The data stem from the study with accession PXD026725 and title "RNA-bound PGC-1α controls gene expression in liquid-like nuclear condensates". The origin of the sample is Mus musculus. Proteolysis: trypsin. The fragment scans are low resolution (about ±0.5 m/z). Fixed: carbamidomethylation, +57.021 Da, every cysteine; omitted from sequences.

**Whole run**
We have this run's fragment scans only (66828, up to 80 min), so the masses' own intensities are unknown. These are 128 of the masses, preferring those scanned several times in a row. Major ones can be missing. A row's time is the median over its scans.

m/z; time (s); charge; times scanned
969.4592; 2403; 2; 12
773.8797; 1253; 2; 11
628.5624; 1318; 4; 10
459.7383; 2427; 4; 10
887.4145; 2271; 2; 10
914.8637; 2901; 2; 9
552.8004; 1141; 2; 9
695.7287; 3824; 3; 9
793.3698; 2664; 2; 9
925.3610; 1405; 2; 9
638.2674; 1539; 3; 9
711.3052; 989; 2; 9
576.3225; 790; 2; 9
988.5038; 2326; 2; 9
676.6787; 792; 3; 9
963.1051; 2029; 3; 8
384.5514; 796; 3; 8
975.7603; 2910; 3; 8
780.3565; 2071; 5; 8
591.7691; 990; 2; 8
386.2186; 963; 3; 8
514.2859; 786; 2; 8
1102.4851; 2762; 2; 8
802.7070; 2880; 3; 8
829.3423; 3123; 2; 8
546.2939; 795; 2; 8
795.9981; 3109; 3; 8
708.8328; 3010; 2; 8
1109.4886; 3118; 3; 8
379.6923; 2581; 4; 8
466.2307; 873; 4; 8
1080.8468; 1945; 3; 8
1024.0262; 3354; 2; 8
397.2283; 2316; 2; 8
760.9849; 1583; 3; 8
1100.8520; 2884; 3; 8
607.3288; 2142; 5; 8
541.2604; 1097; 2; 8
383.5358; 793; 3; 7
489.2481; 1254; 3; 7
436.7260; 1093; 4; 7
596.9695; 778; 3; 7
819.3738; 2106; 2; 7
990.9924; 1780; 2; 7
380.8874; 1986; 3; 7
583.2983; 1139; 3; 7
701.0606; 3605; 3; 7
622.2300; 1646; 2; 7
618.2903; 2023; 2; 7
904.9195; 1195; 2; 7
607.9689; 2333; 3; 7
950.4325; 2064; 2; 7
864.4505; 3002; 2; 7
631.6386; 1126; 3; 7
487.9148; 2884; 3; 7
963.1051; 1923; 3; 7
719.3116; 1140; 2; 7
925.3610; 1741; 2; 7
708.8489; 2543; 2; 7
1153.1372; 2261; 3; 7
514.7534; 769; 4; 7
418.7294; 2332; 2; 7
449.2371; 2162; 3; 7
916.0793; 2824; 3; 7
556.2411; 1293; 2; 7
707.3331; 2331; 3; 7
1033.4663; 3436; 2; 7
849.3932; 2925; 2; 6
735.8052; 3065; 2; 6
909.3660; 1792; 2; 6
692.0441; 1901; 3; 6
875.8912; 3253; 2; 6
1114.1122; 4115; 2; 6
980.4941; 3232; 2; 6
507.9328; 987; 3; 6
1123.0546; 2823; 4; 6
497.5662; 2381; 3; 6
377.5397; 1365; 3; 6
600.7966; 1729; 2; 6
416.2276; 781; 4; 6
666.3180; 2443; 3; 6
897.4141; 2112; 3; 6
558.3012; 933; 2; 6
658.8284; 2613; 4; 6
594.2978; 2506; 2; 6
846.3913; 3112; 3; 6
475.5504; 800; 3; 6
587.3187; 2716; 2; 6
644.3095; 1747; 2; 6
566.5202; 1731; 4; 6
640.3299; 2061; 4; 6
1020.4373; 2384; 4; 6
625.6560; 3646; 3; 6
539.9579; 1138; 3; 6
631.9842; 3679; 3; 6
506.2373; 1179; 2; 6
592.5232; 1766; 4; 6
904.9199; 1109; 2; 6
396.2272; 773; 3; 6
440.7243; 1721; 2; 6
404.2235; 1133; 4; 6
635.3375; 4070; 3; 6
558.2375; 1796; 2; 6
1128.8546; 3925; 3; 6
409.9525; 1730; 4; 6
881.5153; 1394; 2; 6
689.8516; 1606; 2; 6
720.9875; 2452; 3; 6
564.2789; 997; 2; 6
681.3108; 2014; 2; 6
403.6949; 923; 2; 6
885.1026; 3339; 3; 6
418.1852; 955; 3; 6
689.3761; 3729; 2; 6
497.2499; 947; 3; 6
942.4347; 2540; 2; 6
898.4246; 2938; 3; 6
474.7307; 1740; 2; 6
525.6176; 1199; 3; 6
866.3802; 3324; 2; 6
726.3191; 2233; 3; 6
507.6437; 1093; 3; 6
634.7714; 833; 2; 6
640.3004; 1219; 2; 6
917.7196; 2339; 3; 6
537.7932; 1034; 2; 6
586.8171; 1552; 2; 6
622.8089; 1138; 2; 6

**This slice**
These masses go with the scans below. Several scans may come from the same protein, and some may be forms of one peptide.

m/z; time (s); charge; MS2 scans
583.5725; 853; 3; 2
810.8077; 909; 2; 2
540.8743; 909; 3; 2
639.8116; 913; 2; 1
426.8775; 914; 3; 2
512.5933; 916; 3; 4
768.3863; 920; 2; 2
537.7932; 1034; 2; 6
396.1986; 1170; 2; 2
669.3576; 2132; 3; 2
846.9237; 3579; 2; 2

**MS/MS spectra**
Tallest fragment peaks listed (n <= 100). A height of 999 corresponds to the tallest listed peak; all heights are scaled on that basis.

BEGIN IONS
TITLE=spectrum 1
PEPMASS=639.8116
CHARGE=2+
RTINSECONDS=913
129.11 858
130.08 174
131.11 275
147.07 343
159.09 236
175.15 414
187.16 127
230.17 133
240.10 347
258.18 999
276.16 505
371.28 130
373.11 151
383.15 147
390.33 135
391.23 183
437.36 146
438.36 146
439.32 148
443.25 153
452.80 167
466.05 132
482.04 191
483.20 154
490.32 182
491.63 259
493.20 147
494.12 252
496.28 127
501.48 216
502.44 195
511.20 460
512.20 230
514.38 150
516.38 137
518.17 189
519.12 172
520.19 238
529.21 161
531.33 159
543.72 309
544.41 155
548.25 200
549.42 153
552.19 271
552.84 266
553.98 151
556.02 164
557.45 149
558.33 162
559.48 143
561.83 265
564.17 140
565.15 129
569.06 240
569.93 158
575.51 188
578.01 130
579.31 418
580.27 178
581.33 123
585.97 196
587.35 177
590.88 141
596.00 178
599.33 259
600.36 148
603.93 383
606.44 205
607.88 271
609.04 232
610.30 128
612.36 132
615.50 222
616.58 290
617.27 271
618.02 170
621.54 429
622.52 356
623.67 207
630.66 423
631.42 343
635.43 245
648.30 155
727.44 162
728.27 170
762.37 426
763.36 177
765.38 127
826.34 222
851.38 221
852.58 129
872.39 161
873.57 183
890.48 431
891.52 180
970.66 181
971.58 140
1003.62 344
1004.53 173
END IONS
Hits:
- SSTLKNQEDEK	secure, 99%
Source protein: Peptidyl-prolyl cis-trans isomerase G (Ppig, A2AR02)
Matched peaks: y3+ at 391.23, y4+ at 520.19, y5+ at 648.30, y6+ at 762.37, y7+ at 890.48, y8+ at 1003.62, b2+ at 175.15, y1-H2O+ at 129.11, b3-H2O+ at 258.18, b4-H2O+ at 371.28, y1+ or a2+ at 147.07, y2+ or b3+ at 276.16, p-H2O++ at 630.66, y6+ M+1 at 763.36, y7+ M+1 at 891.52, y8+ M+1 at 1004.53

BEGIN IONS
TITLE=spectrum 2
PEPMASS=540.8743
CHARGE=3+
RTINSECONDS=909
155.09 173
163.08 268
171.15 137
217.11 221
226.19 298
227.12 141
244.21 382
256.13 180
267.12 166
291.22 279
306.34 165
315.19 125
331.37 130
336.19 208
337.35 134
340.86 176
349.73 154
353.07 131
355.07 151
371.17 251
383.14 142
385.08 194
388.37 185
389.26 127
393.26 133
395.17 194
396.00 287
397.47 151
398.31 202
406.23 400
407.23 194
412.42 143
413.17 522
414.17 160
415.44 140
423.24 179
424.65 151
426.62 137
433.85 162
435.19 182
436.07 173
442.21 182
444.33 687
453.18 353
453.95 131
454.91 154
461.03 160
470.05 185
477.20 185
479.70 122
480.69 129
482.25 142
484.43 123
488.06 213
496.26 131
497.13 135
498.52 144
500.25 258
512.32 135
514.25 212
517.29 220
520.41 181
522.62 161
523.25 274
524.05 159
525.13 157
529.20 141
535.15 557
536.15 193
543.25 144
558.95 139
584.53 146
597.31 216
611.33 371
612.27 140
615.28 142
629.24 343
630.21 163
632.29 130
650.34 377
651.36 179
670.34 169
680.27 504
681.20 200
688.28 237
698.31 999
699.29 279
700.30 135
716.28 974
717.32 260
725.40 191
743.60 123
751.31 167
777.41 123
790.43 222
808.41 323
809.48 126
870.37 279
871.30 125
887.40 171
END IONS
Hits:
- CDHESSPGTDEDKSG	secure, 99%
Source protein: Peptidyl-prolyl cis-trans isomerase G (Ppig, A2AR02)
Matched peaks: y2+ at 163.08, y3+ at 291.22, y4+ at 406.23, y6+ at 650.34, y7+ at 751.31, y8+ at 808.41, y9++ at 453.18, b3+ at 413.17, b5+ at 629.24, b6+ at 716.28, b8+ at 870.37, y5-H2O+ at 517.29, y6-H2O+ at 632.29, b3-H2O+ at 395.17, b6-H2O+ at 698.31, b3+ M+1 at 414.17, b5+ M+1 at 630.21, y6+ M+1 at 651.36, b6-H2O+ M+1 at 699.29, b6+ M+1 at 717.32, y8+ M+1 at 809.48, b8+ M+1 at 871.30

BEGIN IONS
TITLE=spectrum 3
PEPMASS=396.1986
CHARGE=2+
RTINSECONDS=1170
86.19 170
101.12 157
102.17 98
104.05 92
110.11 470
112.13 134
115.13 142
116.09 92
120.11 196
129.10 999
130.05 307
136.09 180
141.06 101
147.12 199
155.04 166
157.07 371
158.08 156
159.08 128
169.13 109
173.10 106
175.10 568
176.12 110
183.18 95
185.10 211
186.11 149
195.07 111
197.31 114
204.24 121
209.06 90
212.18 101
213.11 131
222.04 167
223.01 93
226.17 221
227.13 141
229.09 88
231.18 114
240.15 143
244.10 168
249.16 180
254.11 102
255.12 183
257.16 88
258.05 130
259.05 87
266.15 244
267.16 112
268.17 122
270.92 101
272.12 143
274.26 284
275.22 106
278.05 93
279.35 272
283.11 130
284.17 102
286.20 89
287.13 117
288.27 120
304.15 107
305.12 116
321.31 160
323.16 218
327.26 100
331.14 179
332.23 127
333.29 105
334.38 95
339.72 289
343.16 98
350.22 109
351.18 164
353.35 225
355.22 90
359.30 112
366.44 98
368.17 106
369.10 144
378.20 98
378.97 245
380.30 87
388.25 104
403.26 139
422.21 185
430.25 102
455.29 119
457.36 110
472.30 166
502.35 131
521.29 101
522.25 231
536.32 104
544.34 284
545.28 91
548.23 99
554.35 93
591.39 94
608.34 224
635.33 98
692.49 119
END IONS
Hits: unassigned

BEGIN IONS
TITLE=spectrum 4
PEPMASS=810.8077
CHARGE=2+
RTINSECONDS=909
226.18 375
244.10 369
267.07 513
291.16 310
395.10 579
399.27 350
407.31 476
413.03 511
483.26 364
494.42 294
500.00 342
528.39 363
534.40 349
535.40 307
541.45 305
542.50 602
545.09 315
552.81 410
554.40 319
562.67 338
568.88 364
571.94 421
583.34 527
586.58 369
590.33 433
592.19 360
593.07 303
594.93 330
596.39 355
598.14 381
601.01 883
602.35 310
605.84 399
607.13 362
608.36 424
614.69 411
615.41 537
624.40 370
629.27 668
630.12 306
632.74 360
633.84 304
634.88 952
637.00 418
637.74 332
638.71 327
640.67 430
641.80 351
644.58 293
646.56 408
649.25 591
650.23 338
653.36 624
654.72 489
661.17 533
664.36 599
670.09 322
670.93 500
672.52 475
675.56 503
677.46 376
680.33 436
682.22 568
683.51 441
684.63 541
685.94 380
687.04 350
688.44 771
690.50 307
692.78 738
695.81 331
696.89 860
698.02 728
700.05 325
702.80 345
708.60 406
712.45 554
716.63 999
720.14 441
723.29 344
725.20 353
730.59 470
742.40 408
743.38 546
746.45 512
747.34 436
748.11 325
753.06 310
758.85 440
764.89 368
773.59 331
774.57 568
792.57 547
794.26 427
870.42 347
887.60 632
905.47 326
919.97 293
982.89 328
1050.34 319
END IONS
Hits:
- CDHESSPGTDEDKSG	secure, 99%
Source protein: Peptidyl-prolyl cis-trans isomerase G (Ppig, A2AR02)
Matched peaks: y9+ at 905.47, b4+ at 542.50, b6+ at 716.63

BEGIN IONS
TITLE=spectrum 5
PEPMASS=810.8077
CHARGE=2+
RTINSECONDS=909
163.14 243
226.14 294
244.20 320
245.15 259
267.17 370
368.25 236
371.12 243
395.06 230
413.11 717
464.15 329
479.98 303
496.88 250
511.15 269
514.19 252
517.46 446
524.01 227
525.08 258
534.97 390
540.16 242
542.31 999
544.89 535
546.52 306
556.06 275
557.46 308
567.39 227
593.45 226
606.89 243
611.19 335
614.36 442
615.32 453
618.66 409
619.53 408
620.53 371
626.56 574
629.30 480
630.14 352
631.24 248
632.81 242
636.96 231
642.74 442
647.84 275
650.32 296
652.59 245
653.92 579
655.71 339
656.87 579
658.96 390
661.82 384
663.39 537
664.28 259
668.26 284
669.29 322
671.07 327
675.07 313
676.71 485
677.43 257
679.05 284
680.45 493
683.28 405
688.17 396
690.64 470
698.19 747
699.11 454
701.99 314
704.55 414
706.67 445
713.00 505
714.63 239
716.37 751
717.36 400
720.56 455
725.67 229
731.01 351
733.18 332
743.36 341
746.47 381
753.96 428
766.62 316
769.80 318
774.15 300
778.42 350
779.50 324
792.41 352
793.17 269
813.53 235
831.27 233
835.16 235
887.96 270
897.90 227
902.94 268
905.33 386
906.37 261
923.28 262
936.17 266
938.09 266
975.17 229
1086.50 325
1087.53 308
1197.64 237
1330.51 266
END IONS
Same precursor as scan 4 and at about the same time. Recurring here: that scan's b4+, b6+ and y9+.
Hits:
- CDHESSPGTDEDKSG	secure, 99%
Source protein: Peptidyl-prolyl cis-trans isomerase G (Ppig, A2AR02)
Matched peaks: y2+ at 163.14, y6+ at 650.32, y9+ at 905.33, y10++ at 496.88, y14++ at 731.01, b3+ at 413.11, b4+ at 542.31, b5+ at 629.30, b6+ at 716.37, b7+ at 813.53, b10+ at 1086.50, b12+ at 1330.51, b3-H2O+ at 395.06, b5-H2O+ at 611.19, b11-H2O+ at 1197.64, a4+ at 514.19, b6+ M+1 at 717.36, y9+ M+1 at 906.37

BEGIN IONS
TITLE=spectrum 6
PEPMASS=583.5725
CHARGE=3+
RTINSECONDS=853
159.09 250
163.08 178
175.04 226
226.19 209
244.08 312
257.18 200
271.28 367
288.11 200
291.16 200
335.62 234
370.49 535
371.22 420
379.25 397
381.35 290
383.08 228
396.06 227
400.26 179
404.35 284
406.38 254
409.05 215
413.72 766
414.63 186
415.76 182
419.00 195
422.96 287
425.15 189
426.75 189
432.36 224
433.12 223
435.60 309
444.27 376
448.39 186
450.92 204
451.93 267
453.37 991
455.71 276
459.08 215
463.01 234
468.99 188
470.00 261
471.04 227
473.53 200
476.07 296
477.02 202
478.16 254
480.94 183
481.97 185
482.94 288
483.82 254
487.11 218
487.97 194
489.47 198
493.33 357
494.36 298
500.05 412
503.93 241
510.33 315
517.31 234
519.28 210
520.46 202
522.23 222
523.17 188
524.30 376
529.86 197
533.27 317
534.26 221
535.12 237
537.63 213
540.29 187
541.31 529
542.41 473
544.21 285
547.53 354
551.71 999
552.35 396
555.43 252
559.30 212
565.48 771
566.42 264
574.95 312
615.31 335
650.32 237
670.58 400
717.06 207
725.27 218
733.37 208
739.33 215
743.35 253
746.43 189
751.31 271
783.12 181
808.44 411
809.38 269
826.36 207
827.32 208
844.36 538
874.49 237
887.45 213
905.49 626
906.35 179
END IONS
Relative to scan 2, the neutral mass is about 128.09 Da heavier. The peaks in common include that scan's y2+, y3+, y4+, y6+, y7+, y8+ and y9++. Shifted by that mass: that scan's b3+ to 541.31 (b4+ here), b6+ to 844.36 (b7+ here).
Hits:
- KCDHESSPGTDEDKSG	secure, 99%
Source protein: Peptidyl-prolyl cis-trans isomerase G (Ppig, A2AR02)
Matched peaks: y2+ at 163.08, y3+ at 291.16, y4+ at 406.38, y6+ at 650.32, y7+ at 751.31, y8+ at 808.44, y9+ at 905.49, y9++ at 453.37, y11++ at 540.29, b3+ at 404.35, b4+ at 541.31, b6++ at 379.25, b7+ at 844.36, b7++ at 422.96, b9++ at 500.05, y5-H2O+ at 517.31, y7-H2O+ at 733.37, b6-H2O+ at 739.33, b7-H2O+ at 826.36, b4++ or b2-H2O+ at 271.28, y8+ M+1 at 809.38, y9+ M+1 at 906.35

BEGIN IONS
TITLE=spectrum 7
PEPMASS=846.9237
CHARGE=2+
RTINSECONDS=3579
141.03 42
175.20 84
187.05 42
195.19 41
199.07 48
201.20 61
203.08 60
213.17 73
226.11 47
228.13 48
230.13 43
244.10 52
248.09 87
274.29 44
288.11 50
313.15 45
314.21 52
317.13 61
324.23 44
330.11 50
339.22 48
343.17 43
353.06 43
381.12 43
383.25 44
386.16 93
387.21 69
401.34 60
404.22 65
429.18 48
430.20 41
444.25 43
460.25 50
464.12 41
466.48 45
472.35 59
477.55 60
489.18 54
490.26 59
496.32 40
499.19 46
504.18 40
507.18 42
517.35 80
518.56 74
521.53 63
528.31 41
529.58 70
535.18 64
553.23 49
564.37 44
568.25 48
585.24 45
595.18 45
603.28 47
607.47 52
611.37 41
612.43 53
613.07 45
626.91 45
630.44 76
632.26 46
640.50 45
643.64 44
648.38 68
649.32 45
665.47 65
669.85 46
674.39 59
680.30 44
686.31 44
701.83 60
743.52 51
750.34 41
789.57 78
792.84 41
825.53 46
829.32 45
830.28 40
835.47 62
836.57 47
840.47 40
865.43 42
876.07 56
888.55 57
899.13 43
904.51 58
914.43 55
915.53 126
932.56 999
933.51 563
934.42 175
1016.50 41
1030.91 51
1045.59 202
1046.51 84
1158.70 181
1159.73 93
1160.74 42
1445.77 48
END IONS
Hits:
- SCSSLLIPGLTCTQR	secure, 99%
Source protein: Ribonuclease P protein subunit p21 (Rpp21, Q8R040)
Matched peaks: y1+ at 175.20, y4+ at 564.37, y5+ at 665.47, y7+ at 835.47, y8+ at 932.56, y9+ at 1045.59, y10+ at 1158.70, y13+ at 1445.77, b2+ at 248.09, b5+ at 535.18, b9+ at 915.53, y3-H2O+ at 386.16, y8-H2O+ at 914.43, b2-H2O+ at 230.13, b3-H2O+ at 317.13, b5-H2O+ at 517.35, b6-H2O+ at 630.44, b7-H2O+ at 743.52, b8-H2O+ at 840.47, a5+ at 507.18, y8+ M+1 at 933.51, y9+ M+1 at 1046.51, y10+ M+1 at 1159.73

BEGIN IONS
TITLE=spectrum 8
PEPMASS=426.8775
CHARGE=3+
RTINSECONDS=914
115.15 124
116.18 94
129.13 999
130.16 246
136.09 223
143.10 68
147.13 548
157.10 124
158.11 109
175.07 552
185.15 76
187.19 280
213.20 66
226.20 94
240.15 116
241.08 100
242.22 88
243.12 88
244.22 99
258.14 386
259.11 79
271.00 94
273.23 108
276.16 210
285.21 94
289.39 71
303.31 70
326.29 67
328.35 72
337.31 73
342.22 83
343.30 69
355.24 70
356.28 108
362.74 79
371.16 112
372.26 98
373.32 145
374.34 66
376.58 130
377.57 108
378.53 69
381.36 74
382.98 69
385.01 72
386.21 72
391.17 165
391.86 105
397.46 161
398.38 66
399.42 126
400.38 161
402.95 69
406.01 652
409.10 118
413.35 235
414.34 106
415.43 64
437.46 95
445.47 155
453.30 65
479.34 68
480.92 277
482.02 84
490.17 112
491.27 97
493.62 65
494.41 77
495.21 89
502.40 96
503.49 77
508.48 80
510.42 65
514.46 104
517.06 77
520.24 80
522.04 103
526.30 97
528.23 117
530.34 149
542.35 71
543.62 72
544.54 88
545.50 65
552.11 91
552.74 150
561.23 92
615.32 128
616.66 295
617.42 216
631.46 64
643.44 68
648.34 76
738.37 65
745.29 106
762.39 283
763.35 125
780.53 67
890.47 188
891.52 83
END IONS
Same neutral mass as scan 1, in a different charge state and at about the same time. Recurring here: scan 1's b2+, y3+, y4+, y5+, y6+ and y7+.
Hits:
- SSTLKNQEDEK	secure, 99%
Source protein: Peptidyl-prolyl cis-trans isomerase G (Ppig, A2AR02)
Matched peaks: y1+ at 147.13, y3+ at 391.17, y4+ at 520.24, y5+ at 648.34, y6+ at 762.39, y7+ at 890.47, y9++ at 552.74, b2+ at 175.07, b6+ at 631.46, y1-H2O+ at 129.13, b2-H2O+ at 157.10, b3-H2O+ or y2-H2O+ at 258.14, y2+ or b3+ at 276.16, y8++ or b9++ at 502.40, y6+ M+1 at 763.35, y7+ M+1 at 891.52

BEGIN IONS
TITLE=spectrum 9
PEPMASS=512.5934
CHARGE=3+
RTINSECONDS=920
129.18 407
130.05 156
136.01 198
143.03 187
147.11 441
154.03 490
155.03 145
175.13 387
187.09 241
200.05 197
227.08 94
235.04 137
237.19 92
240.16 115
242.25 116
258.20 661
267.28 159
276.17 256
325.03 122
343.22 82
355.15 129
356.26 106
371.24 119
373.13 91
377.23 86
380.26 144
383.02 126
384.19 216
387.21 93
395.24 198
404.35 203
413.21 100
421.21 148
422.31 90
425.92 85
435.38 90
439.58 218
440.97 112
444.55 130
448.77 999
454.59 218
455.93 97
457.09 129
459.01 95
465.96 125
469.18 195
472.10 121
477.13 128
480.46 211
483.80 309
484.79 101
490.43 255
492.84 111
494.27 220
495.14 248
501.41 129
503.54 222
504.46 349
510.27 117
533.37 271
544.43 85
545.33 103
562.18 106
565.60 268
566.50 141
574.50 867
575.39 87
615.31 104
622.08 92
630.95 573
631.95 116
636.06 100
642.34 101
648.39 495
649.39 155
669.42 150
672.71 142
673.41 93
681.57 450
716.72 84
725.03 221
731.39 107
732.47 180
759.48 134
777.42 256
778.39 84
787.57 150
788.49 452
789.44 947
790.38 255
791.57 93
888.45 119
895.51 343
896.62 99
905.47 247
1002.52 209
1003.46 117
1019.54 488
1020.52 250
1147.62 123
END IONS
Compared with scan 8, the neutral mass is about 257.15 Da heavier. Shifted by that mass: that scan's b6+ to 888.45 (b8+ here), y1+ to 404.35 (y3+ here), y3+ to 648.39 (y5+ here), y4+ to 777.42 (y6+ here), y5+ to 905.47 (y7+ here).
Hits:
- SSTLKNQEDEKTR	secure, 99%
Source protein: Peptidyl-prolyl cis-trans isomerase G (Ppig, A2AR02)
Matched peaks: y3+ at 404.35, y4+ at 533.37, y5+ at 648.39, y6+ at 777.42, y7+ at 905.47, y8+ at 1019.54, y8++ at 510.27, y9+ at 1147.62, y9++ at 574.50, y12++ at 725.03, y12+++ at 483.80, b7+ at 759.48, b8+ at 888.45, a2+ at 147.11, y1+ or b2+ at 175.13, b3-H2O+ or y2-H2O+ at 258.20, y2+ or b3+ at 276.17, b4-H2O+ or b7-H2O++ at 371.24, b7++ or y6-H2O++ at 380.26, b11++ or y10++ at 630.95, y11++ or b12++ at 681.57, y5+ M+1 at 649.39, y6+ M+1 at 778.39, y8+ M+1 at 1020.52

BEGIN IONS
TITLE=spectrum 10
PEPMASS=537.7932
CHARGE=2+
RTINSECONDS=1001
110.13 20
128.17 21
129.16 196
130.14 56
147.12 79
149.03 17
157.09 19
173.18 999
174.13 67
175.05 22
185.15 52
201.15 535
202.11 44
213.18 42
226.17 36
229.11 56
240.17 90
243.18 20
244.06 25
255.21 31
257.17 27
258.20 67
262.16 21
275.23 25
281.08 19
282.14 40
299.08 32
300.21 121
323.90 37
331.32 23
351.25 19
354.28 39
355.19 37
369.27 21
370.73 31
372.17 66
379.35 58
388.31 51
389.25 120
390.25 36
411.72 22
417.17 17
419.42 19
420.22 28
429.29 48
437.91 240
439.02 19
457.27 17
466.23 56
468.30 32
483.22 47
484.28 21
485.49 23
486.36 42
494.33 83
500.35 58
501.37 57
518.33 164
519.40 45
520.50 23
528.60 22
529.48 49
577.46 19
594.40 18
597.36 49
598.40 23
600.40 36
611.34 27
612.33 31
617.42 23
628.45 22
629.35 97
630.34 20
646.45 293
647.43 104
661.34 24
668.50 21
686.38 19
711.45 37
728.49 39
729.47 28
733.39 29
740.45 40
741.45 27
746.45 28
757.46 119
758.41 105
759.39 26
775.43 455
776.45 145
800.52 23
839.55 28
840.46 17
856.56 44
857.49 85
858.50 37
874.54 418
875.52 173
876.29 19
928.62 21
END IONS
Hits:
- SLVEKENQK	secure, 99%
Source protein: a variant or close relative of Peptidyl-prolyl cis-trans isomerase G (Ppig, A2AR02)
Matched peaks: y1+ at 147.12, y2+ at 275.23, y3+ at 389.25, y4+ at 518.33, y5+ at 646.45, y6+ at 775.43, y7+ at 874.54, y7++ at 437.91, y8++ at 494.33, b2+ at 201.15, b3+ at 300.21, b4+ at 429.29, b6+ at 686.38, b7+ at 800.52, b8+ at 928.62, y1-H2O+ at 129.16, y2-H2O+ at 257.17, y2-NH3+ at 258.20, y4-H2O+ at 500.35, y5-H2O+ at 628.45, y5-NH3+ at 629.35, y6-H2O+ at 757.46, y7-H2O+ at 856.56, y7-NH3+ at 857.49, b3-H2O+ at 282.14, a2+ at 173.18, y3+ M+1 at 390.25, y4+ M+1 at 519.40, y5-NH3+ M+1 at 630.34, y5+ M+1 at 647.43, y6+ M+1 at 776.45, y7-NH3+ M+1 at 858.50, y7+ M+1 at 875.52

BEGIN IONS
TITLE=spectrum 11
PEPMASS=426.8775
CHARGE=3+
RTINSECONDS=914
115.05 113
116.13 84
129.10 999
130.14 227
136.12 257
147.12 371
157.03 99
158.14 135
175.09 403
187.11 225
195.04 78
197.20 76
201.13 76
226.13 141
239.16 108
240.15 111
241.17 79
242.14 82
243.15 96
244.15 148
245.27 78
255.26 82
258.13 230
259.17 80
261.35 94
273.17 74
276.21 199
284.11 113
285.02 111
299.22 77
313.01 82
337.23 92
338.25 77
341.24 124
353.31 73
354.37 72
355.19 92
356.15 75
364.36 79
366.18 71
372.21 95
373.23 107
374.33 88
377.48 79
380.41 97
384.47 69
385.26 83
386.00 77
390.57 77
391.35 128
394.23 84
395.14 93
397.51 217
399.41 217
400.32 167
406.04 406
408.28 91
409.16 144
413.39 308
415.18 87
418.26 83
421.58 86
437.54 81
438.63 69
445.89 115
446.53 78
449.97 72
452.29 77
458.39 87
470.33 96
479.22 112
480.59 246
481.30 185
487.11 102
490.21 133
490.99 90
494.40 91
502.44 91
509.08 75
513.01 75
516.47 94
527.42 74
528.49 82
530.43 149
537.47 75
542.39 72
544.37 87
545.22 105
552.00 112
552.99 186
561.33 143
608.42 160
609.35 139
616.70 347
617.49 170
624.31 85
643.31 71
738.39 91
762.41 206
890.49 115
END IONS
Same precursor as scan 8 and at about the same time. Recurring here: scan 8's b2+, y1+, y3+, y6+, y7+ and y9++.
Hits:
- SSTLKNQEDEK	secure, 99%
Source protein: Peptidyl-prolyl cis-trans isomerase G (Ppig, A2AR02)
Matched peaks: y1+ at 147.12, y3+ at 391.35, y6+ at 762.41, y7+ at 890.49, y7++ at 445.89, y9++ at 552.99, b2+ at 175.09, b7++ at 380.41, y1-H2O+ at 129.10, b3-H2O+ or y2-H2O+ at 258.13, y2+ or b3+ at 276.21, y8++ or b9++ at 502.44

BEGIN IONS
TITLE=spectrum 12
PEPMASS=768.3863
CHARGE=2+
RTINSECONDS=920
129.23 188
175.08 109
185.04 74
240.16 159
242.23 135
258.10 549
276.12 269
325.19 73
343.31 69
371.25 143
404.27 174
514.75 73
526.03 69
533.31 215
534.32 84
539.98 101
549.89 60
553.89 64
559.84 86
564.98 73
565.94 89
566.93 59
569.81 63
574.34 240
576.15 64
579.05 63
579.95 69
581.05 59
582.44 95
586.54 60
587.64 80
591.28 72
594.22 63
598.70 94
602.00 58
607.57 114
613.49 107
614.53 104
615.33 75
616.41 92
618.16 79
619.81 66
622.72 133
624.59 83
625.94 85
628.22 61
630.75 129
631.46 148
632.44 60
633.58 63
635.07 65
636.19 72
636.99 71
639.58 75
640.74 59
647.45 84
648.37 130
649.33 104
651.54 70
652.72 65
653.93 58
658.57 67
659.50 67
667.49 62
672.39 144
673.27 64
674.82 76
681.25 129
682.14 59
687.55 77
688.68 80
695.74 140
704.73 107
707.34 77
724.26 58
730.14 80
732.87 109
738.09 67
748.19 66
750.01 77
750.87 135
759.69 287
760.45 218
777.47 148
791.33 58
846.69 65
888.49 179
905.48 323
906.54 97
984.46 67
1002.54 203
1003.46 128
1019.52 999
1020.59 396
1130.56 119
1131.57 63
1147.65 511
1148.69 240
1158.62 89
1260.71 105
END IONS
The same neutral mass as scan 9, in a different charge state and at about the same time. Shared peaks include scan 9's y3+, y4+, y5+, y6+, y7+, y8+, y9+ and y9++.
Hits:
- SSTLKNQEDEKTR	secure, 99%
Source protein: Peptidyl-prolyl cis-trans isomerase G (Ppig, A2AR02)
Matched peaks: y3+ at 404.27, y4+ at 533.31, y5+ at 648.37, y6+ at 777.47, y7+ at 905.48, y8+ at 1019.52, y9+ at 1147.65, y9++ at 574.34, y10+ at 1260.71, b6+ at 631.46, b8+ at 888.49, y8-NH3+ at 1002.54, y9-NH3+ at 1130.56, b3-H2O+ at 258.10, b4-H2O+ at 371.25, b2+ or y1+ at 175.08, b3+ or y2+ at 276.12, p-H2O++ at 759.69, y4+ M+1 at 534.32, b6+ M+1 at 632.44, y7+ M+1 at 906.54, y8+ M+1 at 1020.59, y9-NH3+ M+1 at 1131.57, y9+ M+1 at 1148.69

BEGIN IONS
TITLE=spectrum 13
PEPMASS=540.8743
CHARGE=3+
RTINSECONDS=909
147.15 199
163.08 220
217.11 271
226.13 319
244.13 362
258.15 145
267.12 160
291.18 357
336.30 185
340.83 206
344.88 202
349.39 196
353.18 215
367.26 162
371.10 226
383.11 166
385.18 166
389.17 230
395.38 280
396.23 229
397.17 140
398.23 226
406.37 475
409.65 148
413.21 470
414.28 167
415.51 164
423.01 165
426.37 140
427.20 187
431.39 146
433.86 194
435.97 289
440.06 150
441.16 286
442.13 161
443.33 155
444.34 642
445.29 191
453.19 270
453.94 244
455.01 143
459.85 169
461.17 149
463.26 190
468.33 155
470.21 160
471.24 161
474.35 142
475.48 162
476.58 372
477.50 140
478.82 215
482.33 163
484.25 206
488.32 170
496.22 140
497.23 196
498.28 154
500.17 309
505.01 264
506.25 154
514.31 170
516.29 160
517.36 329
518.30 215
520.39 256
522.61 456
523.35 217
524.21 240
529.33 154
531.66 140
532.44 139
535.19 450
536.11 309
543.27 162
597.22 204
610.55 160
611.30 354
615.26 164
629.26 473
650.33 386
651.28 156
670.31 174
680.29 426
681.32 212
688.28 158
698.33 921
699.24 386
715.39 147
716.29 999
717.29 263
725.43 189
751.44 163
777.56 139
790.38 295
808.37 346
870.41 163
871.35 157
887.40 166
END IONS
Same precursor as scan 2 and at about the same time. Shared peaks include scan 2's b6+, b8+, y2+, y3+, y4+, y6+, y7+ and y8+.
Hits:
- CDHESSPGTDEDKSG	secure, 99%
Source protein: Peptidyl-prolyl cis-trans isomerase G (Ppig, A2AR02)
Matched peaks: y2+ at 163.08, y3+ at 291.18, y4+ at 406.37, y6+ at 650.33, y7+ at 751.44, y8+ at 808.37, b3+ at 413.21, b5+ at 629.26, b6+ at 716.29, b8+ at 870.41, b8++ at 435.97, b2-H2O+ at 258.15, b4-H2O+ at 524.21, a3+ at 385.18, b3+ M+1 at 414.28, y6+ M+1 at 651.28, b6+ M+1 at 717.29

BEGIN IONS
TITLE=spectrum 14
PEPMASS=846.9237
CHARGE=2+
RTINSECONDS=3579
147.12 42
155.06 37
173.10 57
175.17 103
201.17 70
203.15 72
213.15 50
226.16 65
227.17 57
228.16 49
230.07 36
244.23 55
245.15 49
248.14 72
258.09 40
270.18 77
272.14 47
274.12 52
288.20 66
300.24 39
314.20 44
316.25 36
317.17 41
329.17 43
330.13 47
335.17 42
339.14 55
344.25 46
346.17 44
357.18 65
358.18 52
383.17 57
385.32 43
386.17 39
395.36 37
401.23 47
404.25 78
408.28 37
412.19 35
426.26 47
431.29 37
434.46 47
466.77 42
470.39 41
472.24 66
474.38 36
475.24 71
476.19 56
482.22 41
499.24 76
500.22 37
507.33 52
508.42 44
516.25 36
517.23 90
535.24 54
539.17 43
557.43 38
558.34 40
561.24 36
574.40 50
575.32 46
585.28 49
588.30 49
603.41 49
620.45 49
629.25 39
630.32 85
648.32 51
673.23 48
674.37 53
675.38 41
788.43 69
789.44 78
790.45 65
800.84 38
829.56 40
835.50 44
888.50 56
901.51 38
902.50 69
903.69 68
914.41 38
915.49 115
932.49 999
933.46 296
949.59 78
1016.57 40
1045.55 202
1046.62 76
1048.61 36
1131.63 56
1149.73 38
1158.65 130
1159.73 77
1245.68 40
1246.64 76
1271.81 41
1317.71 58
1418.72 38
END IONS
Same precursor as scan 7 and at about the same time. Recurring here: that scan's b2+, b5+, b9+, y1+, y7+, y8+, y9+ and y10+.
Hits:
- SCSSLLIPGLTCTQR	secure, 99%
Source protein: Ribonuclease P protein subunit p21 (Rpp21, Q8R040)
Matched peaks: y1+ at 175.17, y3+ at 404.25, y7+ at 835.50, y8+ at 932.49, y9+ at 1045.55, y10+ at 1158.65, y11+ at 1271.81, b2+ at 248.14, b3+ at 335.17, b5+ at 535.24, b9+ at 915.49, b2-H2O+ at 230.07, b3-H2O+ at 317.17, b5-H2O+ at 517.23, b6-H2O+ at 630.32, a5+ at 507.33, y8+ M+1 at 933.46, y9+ M+1 at 1046.62, y10+ M+1 at 1159.73

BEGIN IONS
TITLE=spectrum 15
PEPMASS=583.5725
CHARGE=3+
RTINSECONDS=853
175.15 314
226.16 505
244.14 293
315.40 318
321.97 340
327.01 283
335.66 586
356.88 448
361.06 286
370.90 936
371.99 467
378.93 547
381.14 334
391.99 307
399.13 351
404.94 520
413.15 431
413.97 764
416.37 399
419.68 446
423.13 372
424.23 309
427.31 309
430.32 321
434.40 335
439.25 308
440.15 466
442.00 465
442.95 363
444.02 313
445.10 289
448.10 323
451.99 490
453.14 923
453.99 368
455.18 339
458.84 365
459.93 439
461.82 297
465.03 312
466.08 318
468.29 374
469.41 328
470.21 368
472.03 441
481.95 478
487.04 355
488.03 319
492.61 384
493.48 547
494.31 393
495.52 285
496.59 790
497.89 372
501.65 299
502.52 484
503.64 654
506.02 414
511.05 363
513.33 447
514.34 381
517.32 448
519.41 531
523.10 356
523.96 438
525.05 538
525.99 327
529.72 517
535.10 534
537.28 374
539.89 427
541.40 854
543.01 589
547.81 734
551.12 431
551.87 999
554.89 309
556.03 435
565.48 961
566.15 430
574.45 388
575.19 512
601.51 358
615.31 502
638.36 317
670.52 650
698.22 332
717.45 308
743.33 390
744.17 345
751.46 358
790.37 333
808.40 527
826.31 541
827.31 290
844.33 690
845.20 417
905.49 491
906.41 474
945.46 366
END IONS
The same precursor as scan 6 and at about the same time. Shared peaks include scan 6's b7+, y7+, y8+ and y9+.
Hits:
- KCDHESSPGTDEDKSG	probable, 90%
Source protein: Peptidyl-prolyl cis-trans isomerase G (Ppig, A2AR02)
Matched peaks: y7+ at 751.46, y8+ at 808.40, y8++ at 404.94, y9+ at 905.49, b7+ at 844.33, b7+ M+1 at 845.20

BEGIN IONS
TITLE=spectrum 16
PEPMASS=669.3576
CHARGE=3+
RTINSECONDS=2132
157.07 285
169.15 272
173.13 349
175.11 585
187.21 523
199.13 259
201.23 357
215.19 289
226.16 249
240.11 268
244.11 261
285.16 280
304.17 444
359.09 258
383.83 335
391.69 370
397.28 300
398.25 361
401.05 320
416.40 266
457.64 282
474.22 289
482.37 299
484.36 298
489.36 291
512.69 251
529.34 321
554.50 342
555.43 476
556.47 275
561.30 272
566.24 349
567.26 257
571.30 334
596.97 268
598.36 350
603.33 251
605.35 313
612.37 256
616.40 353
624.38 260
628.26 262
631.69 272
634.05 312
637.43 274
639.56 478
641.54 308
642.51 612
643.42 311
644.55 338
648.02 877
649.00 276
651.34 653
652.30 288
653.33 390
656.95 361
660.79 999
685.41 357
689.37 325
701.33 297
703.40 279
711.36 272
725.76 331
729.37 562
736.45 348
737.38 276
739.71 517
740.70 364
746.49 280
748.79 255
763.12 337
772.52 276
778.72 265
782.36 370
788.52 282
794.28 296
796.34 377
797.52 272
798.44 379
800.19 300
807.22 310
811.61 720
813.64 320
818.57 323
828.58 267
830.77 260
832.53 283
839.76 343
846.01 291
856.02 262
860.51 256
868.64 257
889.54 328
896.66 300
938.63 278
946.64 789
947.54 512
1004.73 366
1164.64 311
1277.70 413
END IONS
Hits:
- ITNSLTVLCSEKQKQEK	secure, 99%
Source protein: Eukaryotic translation initiation factor 3 subunit J-A (Eif3j1, Q3UGC7) (or a close relative)
Matched peaks: y6+ at 788.52, y8+ at 1004.73, y9+ at 1164.64, y10+ at 1277.70, y10++ at 639.56, y12++ at 739.71, y13++ at 796.34, y14++ at 839.76, y15++ at 896.66, y15+++ at 598.36, b2+ at 215.19, b4+ at 416.40, b5+ at 529.34, b7+ at 729.37, b6-H2O+ at 612.37, a2+ at 187.21

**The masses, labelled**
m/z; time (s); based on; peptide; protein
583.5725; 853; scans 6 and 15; KCDHESSPGTDEDKSG; Ppig
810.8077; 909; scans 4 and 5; CDHESSPGTDEDKSG; Ppig
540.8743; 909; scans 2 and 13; CDHESSPGTDEDKSG; Ppig
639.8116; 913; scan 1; SSTLKNQEDEK; Ppig
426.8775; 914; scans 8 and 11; SSTLKNQEDEK; Ppig
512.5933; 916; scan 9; SSTLKNQEDEKTR; Ppig
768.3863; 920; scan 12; SSTLKNQEDEKTR; Ppig
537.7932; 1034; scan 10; SLVEKENQK; a variant or close relative of Ppig
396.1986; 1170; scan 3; unknown; -
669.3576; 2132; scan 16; ITNSLTVLCSEKQKQEK; Eif3j1 (or a close relative)
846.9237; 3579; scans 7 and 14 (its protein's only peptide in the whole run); SCSSLLIPGLTCTQR; Rpp21 (rests on one peptide)

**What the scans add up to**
- Scans 1, 2, 4, 5, 6, 8, 9, 10, 11, 12, 13 and 15: 5 peptides of Peptidyl-prolyl cis-trans isomerase G (Ppig, A2AR02) or of its close relatives.